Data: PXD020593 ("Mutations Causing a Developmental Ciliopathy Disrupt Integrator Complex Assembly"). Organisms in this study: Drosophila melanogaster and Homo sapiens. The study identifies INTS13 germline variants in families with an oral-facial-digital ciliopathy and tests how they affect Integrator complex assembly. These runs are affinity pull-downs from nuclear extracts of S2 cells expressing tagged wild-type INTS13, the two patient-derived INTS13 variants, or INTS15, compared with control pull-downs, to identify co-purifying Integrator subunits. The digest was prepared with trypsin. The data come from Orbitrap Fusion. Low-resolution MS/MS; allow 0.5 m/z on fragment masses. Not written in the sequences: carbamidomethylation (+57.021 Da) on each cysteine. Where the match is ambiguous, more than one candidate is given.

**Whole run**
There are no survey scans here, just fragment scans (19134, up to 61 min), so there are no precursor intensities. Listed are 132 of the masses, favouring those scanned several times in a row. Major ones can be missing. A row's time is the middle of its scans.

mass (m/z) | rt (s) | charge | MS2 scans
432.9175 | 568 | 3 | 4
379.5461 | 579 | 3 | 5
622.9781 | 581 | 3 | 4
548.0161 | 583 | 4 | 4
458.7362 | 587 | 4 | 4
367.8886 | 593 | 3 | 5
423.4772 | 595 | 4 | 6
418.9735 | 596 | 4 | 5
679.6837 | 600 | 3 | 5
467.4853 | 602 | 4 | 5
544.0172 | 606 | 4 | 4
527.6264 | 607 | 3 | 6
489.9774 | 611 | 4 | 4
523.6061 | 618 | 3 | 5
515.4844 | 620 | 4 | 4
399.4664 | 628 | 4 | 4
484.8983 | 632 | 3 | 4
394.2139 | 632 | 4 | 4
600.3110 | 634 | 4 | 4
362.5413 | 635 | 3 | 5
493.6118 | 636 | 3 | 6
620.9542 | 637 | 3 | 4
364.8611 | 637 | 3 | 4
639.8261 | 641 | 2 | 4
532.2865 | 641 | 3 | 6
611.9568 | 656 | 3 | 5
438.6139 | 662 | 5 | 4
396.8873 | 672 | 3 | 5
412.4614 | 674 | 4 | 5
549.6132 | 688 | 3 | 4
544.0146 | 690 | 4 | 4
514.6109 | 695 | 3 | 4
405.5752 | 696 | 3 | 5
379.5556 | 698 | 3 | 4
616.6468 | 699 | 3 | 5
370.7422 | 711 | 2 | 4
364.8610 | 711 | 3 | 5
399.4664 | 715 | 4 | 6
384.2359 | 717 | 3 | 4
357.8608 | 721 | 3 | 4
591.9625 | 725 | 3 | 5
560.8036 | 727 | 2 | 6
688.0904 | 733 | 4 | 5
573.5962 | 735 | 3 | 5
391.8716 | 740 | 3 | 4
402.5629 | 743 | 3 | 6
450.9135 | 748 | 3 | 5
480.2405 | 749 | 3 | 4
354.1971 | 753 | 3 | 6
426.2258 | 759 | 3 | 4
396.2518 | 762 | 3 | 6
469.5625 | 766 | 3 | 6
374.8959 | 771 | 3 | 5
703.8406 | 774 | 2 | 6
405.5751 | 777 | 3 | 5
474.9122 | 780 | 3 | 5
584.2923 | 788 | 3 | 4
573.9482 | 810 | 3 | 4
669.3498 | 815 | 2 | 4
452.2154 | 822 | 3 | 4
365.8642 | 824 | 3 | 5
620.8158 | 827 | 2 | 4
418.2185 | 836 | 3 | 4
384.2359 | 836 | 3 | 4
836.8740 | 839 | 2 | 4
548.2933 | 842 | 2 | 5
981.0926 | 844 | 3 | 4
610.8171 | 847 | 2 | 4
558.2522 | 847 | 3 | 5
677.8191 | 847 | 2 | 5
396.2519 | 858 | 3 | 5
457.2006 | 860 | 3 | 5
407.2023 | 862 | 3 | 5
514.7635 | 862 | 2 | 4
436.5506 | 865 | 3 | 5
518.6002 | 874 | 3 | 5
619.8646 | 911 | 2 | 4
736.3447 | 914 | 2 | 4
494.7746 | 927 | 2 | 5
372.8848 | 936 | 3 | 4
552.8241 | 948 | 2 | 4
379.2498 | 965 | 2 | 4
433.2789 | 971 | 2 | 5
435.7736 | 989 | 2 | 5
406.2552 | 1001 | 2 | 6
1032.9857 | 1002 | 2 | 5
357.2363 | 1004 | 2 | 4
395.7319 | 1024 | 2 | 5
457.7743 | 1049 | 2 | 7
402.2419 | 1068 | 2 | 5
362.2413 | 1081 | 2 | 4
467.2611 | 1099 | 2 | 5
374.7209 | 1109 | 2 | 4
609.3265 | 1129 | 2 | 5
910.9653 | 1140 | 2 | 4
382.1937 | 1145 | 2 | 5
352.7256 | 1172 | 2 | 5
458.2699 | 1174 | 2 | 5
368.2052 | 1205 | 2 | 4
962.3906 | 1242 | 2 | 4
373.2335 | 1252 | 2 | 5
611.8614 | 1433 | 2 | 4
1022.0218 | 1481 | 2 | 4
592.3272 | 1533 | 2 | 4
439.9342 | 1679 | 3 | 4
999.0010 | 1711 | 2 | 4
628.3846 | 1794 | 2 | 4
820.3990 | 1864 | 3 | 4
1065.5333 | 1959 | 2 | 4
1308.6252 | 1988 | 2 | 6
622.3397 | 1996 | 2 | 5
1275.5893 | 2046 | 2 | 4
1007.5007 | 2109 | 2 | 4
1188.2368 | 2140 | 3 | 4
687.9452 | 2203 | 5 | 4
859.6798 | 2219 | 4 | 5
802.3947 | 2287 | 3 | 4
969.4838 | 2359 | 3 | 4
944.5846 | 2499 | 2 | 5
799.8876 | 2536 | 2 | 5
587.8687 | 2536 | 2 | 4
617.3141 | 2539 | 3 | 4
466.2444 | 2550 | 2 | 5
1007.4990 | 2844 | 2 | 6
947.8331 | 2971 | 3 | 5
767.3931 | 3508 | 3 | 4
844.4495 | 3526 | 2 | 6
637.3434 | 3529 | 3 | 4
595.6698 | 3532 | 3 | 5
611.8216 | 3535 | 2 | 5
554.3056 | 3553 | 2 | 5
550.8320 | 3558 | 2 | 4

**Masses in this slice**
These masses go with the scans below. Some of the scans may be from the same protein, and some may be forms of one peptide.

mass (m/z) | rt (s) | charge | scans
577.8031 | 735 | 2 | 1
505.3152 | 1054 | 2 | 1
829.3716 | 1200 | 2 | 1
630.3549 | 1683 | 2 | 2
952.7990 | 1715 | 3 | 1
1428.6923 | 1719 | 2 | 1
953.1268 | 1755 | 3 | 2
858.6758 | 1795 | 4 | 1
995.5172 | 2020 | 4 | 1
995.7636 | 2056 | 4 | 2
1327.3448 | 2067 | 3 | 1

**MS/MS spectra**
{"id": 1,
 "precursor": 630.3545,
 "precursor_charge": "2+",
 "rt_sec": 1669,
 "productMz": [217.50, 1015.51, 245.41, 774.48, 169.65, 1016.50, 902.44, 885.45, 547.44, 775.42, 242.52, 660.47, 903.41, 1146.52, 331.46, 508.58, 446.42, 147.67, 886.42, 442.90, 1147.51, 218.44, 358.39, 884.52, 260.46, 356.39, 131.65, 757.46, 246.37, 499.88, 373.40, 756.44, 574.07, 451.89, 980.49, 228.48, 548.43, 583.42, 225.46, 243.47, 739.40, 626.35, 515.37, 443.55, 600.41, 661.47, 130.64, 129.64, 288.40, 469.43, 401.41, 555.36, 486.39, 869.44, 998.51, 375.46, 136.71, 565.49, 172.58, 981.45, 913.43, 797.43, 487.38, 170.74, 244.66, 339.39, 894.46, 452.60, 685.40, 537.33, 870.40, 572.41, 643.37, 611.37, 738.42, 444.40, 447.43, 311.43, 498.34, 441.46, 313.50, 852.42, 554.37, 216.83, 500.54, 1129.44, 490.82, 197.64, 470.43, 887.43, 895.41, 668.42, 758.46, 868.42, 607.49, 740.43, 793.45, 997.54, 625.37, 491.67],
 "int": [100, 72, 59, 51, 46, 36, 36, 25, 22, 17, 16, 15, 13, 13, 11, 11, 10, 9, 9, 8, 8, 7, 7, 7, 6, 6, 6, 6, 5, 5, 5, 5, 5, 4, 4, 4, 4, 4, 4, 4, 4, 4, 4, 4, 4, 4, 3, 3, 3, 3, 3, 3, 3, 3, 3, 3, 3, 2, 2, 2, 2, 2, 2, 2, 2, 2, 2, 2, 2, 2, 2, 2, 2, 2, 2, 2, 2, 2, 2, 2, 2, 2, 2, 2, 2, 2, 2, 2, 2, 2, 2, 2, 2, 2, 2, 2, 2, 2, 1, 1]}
Shortlist:
#1 IMLQNLTDALK, probability 99%
From: Integrator complex subunit 11 (IntS11, Q9VAH9)
Peak assignments: a2+ = 217.50; b2+ = 245.41; y2+ = 260.46; y3+ = 331.46; b3+ = 358.39; y4+ = 446.42; y4+ iso1 = 447.43; y8++ = 451.89; b4-NH3+ = 469.43; b4+ = 486.39; y9++ = 508.58; y5+ = 547.44; y5+ iso1 = 548.43; b5-NH3+ = 583.42; b5+ = 600.41; y6+ = 660.47; y6+ iso1 = 661.47; y7-NH3+ = 757.46; y7-NH3+ iso1 = 758.46; y7+ = 774.48; y7+ iso1 = 775.42; y8-H2O+ = 884.52; y8-NH3+ = 885.45; y8-NH3+ iso1 = 886.42; y8+ = 902.44; y8+ iso1 = 903.41; y9+ = 1015.51; y9+ iso1 = 1016.50; y10+ = 1146.52; y10+ iso1 = 1147.51

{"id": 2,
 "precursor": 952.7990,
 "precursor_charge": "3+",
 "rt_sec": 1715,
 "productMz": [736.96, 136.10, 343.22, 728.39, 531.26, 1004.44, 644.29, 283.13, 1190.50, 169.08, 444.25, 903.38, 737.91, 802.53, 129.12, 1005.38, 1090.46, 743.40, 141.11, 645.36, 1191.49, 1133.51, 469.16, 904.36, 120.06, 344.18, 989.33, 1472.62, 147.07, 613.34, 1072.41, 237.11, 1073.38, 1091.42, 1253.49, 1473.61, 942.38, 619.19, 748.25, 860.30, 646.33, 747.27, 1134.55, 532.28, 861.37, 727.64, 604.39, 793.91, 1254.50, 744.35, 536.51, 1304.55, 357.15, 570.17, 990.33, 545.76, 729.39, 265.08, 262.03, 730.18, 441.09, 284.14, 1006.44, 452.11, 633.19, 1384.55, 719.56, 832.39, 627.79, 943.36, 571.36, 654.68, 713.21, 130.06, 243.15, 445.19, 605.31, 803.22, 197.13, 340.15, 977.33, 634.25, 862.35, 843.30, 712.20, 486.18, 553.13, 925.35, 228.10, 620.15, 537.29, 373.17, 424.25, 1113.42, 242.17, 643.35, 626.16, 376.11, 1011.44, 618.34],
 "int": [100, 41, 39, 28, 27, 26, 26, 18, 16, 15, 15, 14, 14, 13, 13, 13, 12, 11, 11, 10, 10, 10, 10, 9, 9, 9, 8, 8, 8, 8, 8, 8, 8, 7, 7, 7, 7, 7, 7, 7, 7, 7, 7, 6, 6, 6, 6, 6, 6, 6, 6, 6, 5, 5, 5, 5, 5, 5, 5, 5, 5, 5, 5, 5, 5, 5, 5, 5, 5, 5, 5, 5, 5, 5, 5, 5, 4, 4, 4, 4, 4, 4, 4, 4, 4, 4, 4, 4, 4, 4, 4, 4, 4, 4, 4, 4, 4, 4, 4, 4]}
Shortlist:
#1 IKDEFNLETYMPANGETCVISTPVK, probability 99%
From: Integrator complex subunit 11 (IntS11, Q9VAH9)
Peak assignments: F immonium = 120.06; y1-H2O+ = 129.12; Y immonium = 136.10; y1+ = 147.07; y2-H2O+ = 228.10; b2+ = 242.17; b3-NH3+ = 340.15; y3+ = 343.22; b3+ = 357.15; y4+ = 444.25; y4+ iso1 = 445.19; b4-NH3+ = 469.16; b4+ = 486.18; y5+ = 531.26; y5+ iso1 = 532.28; b5+ = 633.19; y6+ = 644.29; y6+ iso1 = 645.36; y14++ = 736.96; y7+ = 743.40; y7+ iso1 = 744.35; b6+ = 747.27; y15++ = 802.53; a7+ = 832.39; b7+ = 860.30; y8+ = 903.38; y8+ iso1 = 904.36; b17++ = 977.33; b8+ = 989.33; b8+ iso1 = 990.33; y9+ = 1004.44; y9+ iso1 = 1005.38; b9-H2O+ = 1072.41; b9+ = 1090.46; b9+ iso1 = 1091.42; y10+ = 1133.51; y10+ iso1 = 1134.55; y11+ = 1190.50; y11+ iso1 = 1191.49; b10+ = 1253.49; b10+ iso1 = 1254.50; y12+ = 1304.55; b11+ = 1384.55; y14+ = 1472.62; y14+ iso1 = 1473.61

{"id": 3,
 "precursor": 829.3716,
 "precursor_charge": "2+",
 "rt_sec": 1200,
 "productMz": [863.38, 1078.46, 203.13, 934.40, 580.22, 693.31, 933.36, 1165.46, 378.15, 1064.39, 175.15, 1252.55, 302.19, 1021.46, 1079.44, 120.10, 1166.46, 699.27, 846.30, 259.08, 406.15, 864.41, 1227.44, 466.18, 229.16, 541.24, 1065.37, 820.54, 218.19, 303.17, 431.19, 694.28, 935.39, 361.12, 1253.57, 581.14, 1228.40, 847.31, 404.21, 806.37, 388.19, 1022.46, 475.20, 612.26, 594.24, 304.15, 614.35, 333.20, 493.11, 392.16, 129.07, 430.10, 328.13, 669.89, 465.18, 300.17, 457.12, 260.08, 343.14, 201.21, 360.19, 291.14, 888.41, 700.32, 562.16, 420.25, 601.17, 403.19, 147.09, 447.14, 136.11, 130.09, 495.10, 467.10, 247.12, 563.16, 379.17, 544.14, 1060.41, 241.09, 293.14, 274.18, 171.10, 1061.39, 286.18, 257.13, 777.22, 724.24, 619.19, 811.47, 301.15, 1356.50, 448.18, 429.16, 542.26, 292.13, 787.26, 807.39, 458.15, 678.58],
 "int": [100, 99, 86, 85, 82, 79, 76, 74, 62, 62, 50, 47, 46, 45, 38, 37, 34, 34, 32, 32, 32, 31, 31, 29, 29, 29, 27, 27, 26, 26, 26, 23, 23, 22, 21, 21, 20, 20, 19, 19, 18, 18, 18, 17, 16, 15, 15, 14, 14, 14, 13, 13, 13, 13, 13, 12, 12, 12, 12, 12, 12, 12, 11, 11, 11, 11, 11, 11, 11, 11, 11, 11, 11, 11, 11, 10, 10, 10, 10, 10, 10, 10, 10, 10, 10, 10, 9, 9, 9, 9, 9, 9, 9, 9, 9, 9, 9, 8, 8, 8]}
Shortlist:
#1 MAVEYMSFSAHADAK, probability 99%
From: Integrator complex subunit 11 (IntS11, Q9VAH9)
Peak assignments: F immonium = 120.10; y1-H2O+ = 129.07; Y immonium = 136.11; y1+ = 147.09; a2+ = 175.15; b2+ = 203.13; y2+ = 218.19; a3+ = 274.18; b3+ = 302.19; y3+ = 333.20; a4+ = 403.19; y4+ = 404.21; b4+ = 431.19; y5+ = 541.24; y5+ iso1 = 542.26; b5+ or y6-H2O+ = 594.24; y6+ = 612.26; y11++ = 614.35; y7+ = 699.27; y7+ iso1 = 700.32; precursor-H2O++ = 820.54; y8+ = 846.30; y8+ iso1 = 847.31; y9+ = 933.36; y10+ = 1064.39; y10+ iso1 = 1065.37; y11+ = 1227.44; y11+ iso1 = 1228.40; y12+ = 1356.50

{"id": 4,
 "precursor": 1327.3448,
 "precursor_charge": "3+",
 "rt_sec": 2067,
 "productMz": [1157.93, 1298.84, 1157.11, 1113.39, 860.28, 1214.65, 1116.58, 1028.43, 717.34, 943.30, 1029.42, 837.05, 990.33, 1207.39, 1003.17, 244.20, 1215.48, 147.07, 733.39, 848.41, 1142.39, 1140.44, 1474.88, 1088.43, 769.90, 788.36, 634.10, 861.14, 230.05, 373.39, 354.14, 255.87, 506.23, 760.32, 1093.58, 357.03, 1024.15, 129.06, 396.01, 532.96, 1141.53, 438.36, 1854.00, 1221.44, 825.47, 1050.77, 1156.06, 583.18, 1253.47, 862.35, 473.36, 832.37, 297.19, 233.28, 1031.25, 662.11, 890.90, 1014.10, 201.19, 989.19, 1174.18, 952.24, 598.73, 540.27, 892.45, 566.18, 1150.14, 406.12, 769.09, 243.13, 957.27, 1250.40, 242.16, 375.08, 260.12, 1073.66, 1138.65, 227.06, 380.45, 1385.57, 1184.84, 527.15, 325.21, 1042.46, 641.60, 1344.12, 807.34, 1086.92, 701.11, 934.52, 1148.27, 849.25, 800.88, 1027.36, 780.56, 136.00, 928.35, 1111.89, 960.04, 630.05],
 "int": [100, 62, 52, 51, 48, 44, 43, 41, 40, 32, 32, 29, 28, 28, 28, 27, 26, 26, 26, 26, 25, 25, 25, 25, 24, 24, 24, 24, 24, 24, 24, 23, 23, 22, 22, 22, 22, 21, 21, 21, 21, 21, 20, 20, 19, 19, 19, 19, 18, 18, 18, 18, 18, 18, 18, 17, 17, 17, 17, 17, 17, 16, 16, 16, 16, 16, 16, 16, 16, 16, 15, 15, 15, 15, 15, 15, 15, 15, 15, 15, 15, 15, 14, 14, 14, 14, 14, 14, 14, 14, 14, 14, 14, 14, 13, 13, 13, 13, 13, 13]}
Compared with scan 2, this peptide measures about 1123.64 Da heavier. The peaks in common include scan 2's b2+, b3+, b7+, b8+, b10+ and y1+. Moved by the same mass, divided by the ion's charge: scan 2's y14++ to 1298.84 (y25++ here).
Shortlist:
#1 IKDEFNLETYMPAN(+0.98)GETCVISTPVKIPVDASVSLLK, probability 85%
#2 another sequence or form, probability 15%
From: Integrator complex subunit 11 (IntS11, Q9VAH9)
Peak assignments: y1-H2O+ = 129.06; Y immonium = 136.00; y1+ = 147.07; b2+ = 242.16; y2+ = 260.12; b3+ = 357.03; y7+ = 717.34; y14++ = 733.39; y8+ = 832.37; b7+ = 860.28; b7+ iso1 = 861.14; b8+ = 989.19; y10+ = 1028.43; y10+ iso1 = 1029.42; y31+++ = 1116.58; y22++ = 1157.11; b21++ = 1207.39; y23++ = 1214.65; y24++ = 1250.40; b10+ = 1253.47; y25++ = 1298.84

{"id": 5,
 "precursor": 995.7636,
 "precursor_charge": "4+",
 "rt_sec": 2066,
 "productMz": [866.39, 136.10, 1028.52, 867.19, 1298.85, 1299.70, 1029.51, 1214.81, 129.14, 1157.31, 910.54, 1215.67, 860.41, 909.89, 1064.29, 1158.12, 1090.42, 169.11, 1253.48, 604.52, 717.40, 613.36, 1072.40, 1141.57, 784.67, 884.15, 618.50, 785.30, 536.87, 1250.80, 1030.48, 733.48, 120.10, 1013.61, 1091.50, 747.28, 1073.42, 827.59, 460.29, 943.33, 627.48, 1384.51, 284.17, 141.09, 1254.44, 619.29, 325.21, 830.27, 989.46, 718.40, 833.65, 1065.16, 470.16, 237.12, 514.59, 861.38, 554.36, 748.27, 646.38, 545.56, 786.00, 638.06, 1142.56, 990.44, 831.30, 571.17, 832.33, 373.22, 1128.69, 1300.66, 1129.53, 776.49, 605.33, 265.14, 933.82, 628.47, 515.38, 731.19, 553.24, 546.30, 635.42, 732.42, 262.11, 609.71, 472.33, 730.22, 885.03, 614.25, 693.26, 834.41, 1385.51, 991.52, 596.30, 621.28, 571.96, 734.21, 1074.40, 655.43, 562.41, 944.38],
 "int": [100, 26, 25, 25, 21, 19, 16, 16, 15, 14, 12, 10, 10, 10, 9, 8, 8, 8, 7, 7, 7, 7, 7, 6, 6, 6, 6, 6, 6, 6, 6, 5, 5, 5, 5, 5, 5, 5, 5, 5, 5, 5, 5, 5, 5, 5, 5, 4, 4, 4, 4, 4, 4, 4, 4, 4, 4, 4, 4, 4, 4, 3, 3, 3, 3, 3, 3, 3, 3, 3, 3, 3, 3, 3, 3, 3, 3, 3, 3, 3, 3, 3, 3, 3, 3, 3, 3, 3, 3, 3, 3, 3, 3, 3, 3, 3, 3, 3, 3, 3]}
The same neutral mass as scan 4, at another charge and at about the same time. Recurring here: scan 4's b7+, b8+, b10+, y7+, y10+, y22++, y23++ and y25++.
Shortlist:
#1 IKDEFNLETYMPAN(+0.98)GETCVISTPVKIPVDASVSLLK, probability 85%
#2 another sequence or form, probability 15%
From: Integrator complex subunit 11 (IntS11, Q9VAH9)
Peak assignments: F immonium = 120.10; Y immonium = 136.10; y3+ = 373.22; y4+ = 460.29; y6+ = 646.38; y7+ = 717.40; y7+ iso1 = 718.40; b6-NH3+ = 730.22; b6+ = 747.28; b7+ = 860.41; b7+ iso1 = 861.38; y25+++ = 866.39; y26+++ = 909.89; b8+ = 989.46; b8+ iso1 = 990.44; y19++ = 1013.61; y10+ = 1028.52; y10+ iso1 = 1029.51; y20++ = 1064.29; b9+ = 1090.42; b9+ iso1 = 1091.50; y21++ = 1128.69; y11+ = 1141.57; y11+ iso1 = 1142.56; y22++ = 1157.31; y23++ = 1214.81; b10+ = 1253.48; b10+ iso1 = 1254.44; y25++ = 1298.85; b11+ = 1384.51; b11+ iso1 = 1385.51

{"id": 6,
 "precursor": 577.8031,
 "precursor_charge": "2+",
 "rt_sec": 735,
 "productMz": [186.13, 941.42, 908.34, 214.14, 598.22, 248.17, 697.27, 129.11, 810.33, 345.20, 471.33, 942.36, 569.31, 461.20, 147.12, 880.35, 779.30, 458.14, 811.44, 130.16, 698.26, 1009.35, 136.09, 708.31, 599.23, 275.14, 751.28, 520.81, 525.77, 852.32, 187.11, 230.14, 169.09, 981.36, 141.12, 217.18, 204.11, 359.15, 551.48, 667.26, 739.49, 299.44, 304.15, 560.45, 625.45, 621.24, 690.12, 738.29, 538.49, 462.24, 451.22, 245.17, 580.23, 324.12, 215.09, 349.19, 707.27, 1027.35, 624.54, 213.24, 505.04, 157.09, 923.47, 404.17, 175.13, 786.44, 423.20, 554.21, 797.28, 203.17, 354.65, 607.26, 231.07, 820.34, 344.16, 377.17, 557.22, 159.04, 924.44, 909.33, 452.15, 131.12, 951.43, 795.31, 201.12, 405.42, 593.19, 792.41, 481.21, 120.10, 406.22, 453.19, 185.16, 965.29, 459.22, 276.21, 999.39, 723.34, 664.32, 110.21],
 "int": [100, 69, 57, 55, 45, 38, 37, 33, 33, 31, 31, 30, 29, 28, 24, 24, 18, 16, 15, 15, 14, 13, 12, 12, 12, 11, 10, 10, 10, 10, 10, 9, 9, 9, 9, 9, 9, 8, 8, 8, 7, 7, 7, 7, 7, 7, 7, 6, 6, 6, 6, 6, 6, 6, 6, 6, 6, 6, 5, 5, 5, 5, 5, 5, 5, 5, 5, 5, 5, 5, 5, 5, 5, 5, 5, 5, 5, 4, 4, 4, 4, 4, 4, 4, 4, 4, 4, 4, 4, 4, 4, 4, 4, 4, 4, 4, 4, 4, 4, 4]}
Shortlist:
#1 NVMLVHGEAGK, probability 99%
From: Integrator complex subunit 11 (IntS11, Q9VAH9)
Peak assignments: y1-H2O+ = 129.11; y1+ = 147.12; a2+ = 186.13; y2+ = 204.11; b2+ = 214.14; y3+ = 275.14; b3+ = 345.20; y4+ = 404.17; b4+ = 458.14; b4+ iso1 = 459.22; y5+ = 461.20; y5+ iso1 = 462.24; y9++ = 471.33; y10++ = 520.81; b5+ = 557.22; y6-H2O+ = 580.23; y6+ = 598.22; y6+ iso1 = 599.23; y7+ = 697.27; y7+ iso1 = 698.26; a7+ = 723.34; b7+ = 751.28; y8-H2O+ = 792.41; y8+ = 810.33; y8+ iso1 = 811.44; b8+ = 880.35; y9+ = 941.42; y9+ iso1 = 942.36; b9+ = 951.43

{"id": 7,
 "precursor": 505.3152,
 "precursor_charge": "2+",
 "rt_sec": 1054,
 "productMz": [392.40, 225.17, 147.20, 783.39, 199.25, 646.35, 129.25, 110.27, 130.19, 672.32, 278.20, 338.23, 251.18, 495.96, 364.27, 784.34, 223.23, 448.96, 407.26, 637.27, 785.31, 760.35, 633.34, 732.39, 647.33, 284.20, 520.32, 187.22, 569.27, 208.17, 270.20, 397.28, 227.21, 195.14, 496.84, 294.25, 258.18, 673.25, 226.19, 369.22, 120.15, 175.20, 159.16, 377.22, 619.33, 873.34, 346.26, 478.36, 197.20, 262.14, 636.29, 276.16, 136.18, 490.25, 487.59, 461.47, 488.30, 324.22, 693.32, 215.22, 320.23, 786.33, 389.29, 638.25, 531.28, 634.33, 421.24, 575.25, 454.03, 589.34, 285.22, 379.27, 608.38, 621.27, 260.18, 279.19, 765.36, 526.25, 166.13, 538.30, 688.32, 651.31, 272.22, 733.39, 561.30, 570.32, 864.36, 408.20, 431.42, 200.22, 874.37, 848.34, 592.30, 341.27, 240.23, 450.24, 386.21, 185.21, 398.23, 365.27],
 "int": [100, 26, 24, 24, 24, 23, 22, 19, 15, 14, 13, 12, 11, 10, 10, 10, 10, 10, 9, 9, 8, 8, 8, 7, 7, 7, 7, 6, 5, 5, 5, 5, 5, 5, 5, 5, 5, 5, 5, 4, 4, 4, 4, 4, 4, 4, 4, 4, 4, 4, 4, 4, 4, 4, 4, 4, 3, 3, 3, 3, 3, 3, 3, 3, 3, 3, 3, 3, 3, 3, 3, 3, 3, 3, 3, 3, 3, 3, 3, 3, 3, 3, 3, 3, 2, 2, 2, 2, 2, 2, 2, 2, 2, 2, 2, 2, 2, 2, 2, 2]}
Shortlist:
#1 LIHGVLVMK, probability 99%
From: Integrator complex subunit 11 (IntS11, Q9VAH9)
Peak assignments: H immonium = 110.27; y1+ = 147.20; a2+ = 199.25; b2+ = 227.21; y2+ = 278.20; b3-H2O+ = 346.26; b3+ = 364.27; b3+ iso1 = 365.27; y3+ = 377.22; y7++ = 392.40; b4+ = 421.24; y8++ = 448.96; y4+ = 490.25; b5+ = 520.32; y5+ = 589.34; b6+ = 633.34; b6+ iso1 = 634.33; y6+ = 646.35; y6+ iso1 = 647.33; b7+ = 732.39; b7+ iso1 = 733.39; y7+ = 783.39; y7+ iso1 = 784.34

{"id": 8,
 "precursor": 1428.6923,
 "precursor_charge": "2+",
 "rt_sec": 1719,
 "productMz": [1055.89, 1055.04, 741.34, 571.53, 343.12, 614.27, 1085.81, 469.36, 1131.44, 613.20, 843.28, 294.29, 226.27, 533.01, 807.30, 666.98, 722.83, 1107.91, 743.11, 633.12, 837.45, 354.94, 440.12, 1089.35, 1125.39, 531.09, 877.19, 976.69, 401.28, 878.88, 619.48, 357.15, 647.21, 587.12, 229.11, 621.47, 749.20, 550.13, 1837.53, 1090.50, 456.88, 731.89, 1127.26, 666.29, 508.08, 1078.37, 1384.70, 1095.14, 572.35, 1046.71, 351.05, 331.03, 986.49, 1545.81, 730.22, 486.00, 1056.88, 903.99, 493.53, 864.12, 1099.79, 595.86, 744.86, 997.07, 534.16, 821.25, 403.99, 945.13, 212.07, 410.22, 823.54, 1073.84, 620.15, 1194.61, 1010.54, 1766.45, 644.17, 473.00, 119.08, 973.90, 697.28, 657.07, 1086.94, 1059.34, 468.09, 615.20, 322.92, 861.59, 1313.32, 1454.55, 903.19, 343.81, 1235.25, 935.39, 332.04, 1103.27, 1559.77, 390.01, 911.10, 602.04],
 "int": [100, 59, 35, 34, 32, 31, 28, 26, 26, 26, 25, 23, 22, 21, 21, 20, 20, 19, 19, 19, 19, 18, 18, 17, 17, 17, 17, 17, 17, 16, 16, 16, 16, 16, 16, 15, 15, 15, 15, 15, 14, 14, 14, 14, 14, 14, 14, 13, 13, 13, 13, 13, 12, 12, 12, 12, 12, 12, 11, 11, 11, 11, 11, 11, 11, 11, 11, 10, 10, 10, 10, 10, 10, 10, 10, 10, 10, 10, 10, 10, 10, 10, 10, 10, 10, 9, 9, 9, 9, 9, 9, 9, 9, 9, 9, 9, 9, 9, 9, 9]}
Same neutral mass as scan 2, in a different charge state and at about the same time. Recurring here: that scan's b3+, b4+, b5+, b11+, y3+, y5+, y6+ and y8+.
Shortlist:
#1 IKDEFNLETYMPANGETCVISTPVK, probability 98%
From: Integrator complex subunit 11 (IntS11, Q9VAH9)
Peak assignments: y3+ = 343.12; b3+ = 357.15; b4-H2O+ = 468.09; b4+ = 486.00; y5+ = 531.09; b5+ = 633.12; y6+ = 644.17; b6-NH3+ = 730.22; b12++ = 741.34; b7-NH3+ = 843.28; y8+ = 903.19; y19++ = 1055.89; b11+ = 1384.70; y14-H2O+ = 1454.55

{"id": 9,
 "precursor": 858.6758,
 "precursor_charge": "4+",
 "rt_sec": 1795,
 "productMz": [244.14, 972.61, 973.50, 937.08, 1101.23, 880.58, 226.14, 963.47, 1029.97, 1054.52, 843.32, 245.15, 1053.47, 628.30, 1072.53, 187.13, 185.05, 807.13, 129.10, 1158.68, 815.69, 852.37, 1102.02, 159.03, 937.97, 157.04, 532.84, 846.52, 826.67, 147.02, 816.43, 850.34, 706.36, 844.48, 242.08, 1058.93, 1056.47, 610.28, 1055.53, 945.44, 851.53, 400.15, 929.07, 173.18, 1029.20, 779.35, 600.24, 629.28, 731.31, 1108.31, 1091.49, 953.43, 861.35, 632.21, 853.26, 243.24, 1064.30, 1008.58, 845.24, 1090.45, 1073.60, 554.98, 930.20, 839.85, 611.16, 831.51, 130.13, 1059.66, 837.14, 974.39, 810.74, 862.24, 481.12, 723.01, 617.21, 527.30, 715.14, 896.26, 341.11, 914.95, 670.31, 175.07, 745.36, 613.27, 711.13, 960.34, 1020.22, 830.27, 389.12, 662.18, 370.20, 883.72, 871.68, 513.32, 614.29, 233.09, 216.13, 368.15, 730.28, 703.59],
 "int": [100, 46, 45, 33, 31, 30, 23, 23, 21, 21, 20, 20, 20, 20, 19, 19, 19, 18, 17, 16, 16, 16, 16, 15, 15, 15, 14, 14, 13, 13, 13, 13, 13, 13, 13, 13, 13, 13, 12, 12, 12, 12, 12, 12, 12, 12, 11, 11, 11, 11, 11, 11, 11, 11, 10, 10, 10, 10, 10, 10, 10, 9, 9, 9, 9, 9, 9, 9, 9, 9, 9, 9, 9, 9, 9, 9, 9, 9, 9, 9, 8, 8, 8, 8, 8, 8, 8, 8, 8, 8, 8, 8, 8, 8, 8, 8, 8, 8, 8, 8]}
Shortlist:
#1 LAGWTVTMQENGSIAIESVEVKVEEDEKDPK, probability 90%
From: Integrator complex subunit 11 (IntS11, Q9VAH9)
Peak assignments: y1-H2O+ = 129.10; y1+ = 147.02; a2+ = 157.04; W immonium = 159.03; b2+ = 185.05; y2-H2O+ = 226.14; b3+ = 242.08; y2+ = 244.14; b6-H2O+ = 610.28; b6+ = 628.30; y6+ = 731.31; b16++ = 837.14; y15++ = 880.58; y16++ = 937.08; y17++ = 972.61; y18++ = 1029.20; b20++ = 1058.93; y19++ = 1072.53; y20++ = 1101.23

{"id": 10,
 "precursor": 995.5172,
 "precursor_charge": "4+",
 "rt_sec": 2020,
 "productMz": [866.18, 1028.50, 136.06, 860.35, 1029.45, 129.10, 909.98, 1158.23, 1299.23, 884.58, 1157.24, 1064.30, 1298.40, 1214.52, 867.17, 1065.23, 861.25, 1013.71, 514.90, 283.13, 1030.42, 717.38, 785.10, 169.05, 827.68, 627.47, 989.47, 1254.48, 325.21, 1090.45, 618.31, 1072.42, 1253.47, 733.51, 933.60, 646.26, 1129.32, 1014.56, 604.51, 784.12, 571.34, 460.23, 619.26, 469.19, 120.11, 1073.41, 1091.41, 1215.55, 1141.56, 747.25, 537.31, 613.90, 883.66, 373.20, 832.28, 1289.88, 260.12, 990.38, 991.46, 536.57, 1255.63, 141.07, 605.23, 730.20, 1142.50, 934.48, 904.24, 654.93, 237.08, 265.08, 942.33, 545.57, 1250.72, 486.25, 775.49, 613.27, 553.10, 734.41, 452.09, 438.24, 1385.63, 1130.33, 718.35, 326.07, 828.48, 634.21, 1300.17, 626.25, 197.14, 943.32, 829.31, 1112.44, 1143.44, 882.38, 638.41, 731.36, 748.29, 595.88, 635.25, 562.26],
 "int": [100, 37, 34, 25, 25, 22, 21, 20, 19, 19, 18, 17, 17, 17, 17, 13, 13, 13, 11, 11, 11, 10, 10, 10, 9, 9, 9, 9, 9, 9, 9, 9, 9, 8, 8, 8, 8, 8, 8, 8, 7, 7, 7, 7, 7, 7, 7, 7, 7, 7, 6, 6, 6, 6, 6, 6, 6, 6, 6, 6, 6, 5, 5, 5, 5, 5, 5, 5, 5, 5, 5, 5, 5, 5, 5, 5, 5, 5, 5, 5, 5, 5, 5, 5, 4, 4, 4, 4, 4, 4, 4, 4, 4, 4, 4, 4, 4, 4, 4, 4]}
Against scan 4, the neutral mass is about 0.97 Da lighter. Recurring here: scan 4's b10+, y2+, y7+, y10+, y14++, y22++, y23++ and y25++.
Shortlist:
#1 IKDEFNLETYMPANGETCVISTPVKIPVDASVSLLK, probability 99%
From: Integrator complex subunit 11 (IntS11, Q9VAH9)
Peak assignments: F immonium = 120.11; y1-H2O+ = 129.10; Y immonium = 136.06; y2+ = 260.12; y3+ = 373.20; y4+ = 460.23; b4-NH3+ = 469.19; b4+ = 486.25; y10++ = 514.90; b10++ = 627.47; y6+ = 646.26; y7+ = 717.38; y7+ iso1 = 718.35; y14++ = 733.51; b6+ = 747.25; b6+ iso1 = 748.29; y16++ or y24-H2O+++ = 827.68; b7+ = 860.35; b7+ iso1 = 861.25; y25+++ = 866.18; y18++ = 933.60; b8+ = 989.47; b8+ iso1 = 990.38; y19++ = 1013.71; y10+ = 1028.50; y10+ iso1 = 1029.45; y20++ = 1064.30; b9-H2O+ or y30-H2O+++ = 1072.42; b9+ = 1090.45; b9+ iso1 = 1091.41; y11+ = 1141.56; y11+ iso1 = 1142.50; y22++ = 1157.24; y23++ = 1214.52; b10+ = 1253.47; y25++ = 1298.40

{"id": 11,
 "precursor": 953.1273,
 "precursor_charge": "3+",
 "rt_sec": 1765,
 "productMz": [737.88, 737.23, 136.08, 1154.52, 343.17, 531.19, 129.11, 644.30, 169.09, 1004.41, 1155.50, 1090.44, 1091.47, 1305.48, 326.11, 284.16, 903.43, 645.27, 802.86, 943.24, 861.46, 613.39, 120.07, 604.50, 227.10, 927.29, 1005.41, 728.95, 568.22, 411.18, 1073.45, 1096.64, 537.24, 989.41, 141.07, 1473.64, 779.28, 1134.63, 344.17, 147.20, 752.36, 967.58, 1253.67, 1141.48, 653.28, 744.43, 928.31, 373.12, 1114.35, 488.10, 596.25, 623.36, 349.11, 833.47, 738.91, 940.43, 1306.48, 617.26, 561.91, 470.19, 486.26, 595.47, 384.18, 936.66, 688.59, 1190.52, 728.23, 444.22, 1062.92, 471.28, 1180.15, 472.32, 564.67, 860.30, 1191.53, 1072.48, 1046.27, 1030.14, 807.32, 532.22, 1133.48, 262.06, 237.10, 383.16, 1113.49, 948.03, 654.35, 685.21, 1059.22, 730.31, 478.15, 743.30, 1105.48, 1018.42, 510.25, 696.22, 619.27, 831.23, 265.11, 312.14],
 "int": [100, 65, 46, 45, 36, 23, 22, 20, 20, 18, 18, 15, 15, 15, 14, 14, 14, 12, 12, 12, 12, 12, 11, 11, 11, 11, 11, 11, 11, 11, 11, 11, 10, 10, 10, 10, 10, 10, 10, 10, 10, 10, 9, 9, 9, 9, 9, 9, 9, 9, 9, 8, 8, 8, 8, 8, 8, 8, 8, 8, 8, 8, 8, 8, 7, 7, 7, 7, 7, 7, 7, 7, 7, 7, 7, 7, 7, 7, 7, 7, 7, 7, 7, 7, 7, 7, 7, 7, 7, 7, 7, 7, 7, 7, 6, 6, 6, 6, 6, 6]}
Relative to scan 2, this peptide measures about 0.98 Da heavier. The peaks in common include scan 2's y6+, y7+, y8+, y9+, y10+, y11+, y14++ and y15++.
Shortlist:
#1 IKDEFNLETYMPAN(+0.98)GETCVISTPVK, probability 90%
From: Integrator complex subunit 11 (IntS11, Q9VAH9)
Peak assignments: F immonium = 120.07; y1-H2O+ = 129.11; Y immonium = 136.08; y3-NH3+ = 326.11; y3+ = 343.17; y4+ = 444.22; b4+ = 486.26; y5+ = 531.19; y5+ iso1 = 532.22; y6+ = 644.30; y12++ = 653.28; y14-H2O++ = 728.23; b6-NH3+ = 730.31; y14++ = 737.23; y7+ = 743.30; y15++ = 802.86; b7+ = 860.30; y8+ = 903.43; b16++ = 927.29; b8+ = 989.41; y9+ = 1004.41; y9+ iso1 = 1005.41; b9-H2O+ = 1072.48; b9-NH3+ = 1073.45; b9+ = 1090.44; y20++ = 1113.49; y10+ = 1133.48; y11+ = 1190.52; y12+ = 1305.48; y14+ = 1473.64

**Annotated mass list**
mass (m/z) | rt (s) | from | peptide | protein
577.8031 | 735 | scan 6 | NVMLVHGEAGK | IntS11
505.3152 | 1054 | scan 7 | LIHGVLVMK | IntS11
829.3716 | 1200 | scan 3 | MAVEYMSFSAHADAK | IntS11
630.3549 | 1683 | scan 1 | IMLQNLTDALK | IntS11
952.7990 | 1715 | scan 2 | IKDEFNLETYMPANGETCVISTPVK | IntS11
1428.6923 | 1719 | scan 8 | IKDEFNLETYMPANGETCVISTPVK | IntS11
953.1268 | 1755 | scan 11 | IKDEFNLETYMPAN(+0.98)GETCVISTPVK | IntS11
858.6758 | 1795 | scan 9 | LAGWTVTMQENGSIAIESVEVKVEEDEKDPK | IntS11
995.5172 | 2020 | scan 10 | IKDEFNLETYMPANGETCVISTPVKIPVDASVSLLK | IntS11
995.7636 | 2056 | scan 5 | IKDEFNLETYMPAN(+0.98)GETCVISTPVKIPVDASVSLLK | IntS11
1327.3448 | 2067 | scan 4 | IKDEFNLETYMPAN(+0.98)GETCVISTPVKIPVDASVSLLK | IntS11

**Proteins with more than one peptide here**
- Scans 1, 2, 3, 4, 5, 6, 7, 8, 9, 10 and 11: 7 peptides of Integrator complex subunit 11 (IntS11, Q9VAH9). These scans cover residues 382-396, 409-419, 427-462, 480-488, 492-502 and 540-570 of its 597 residues.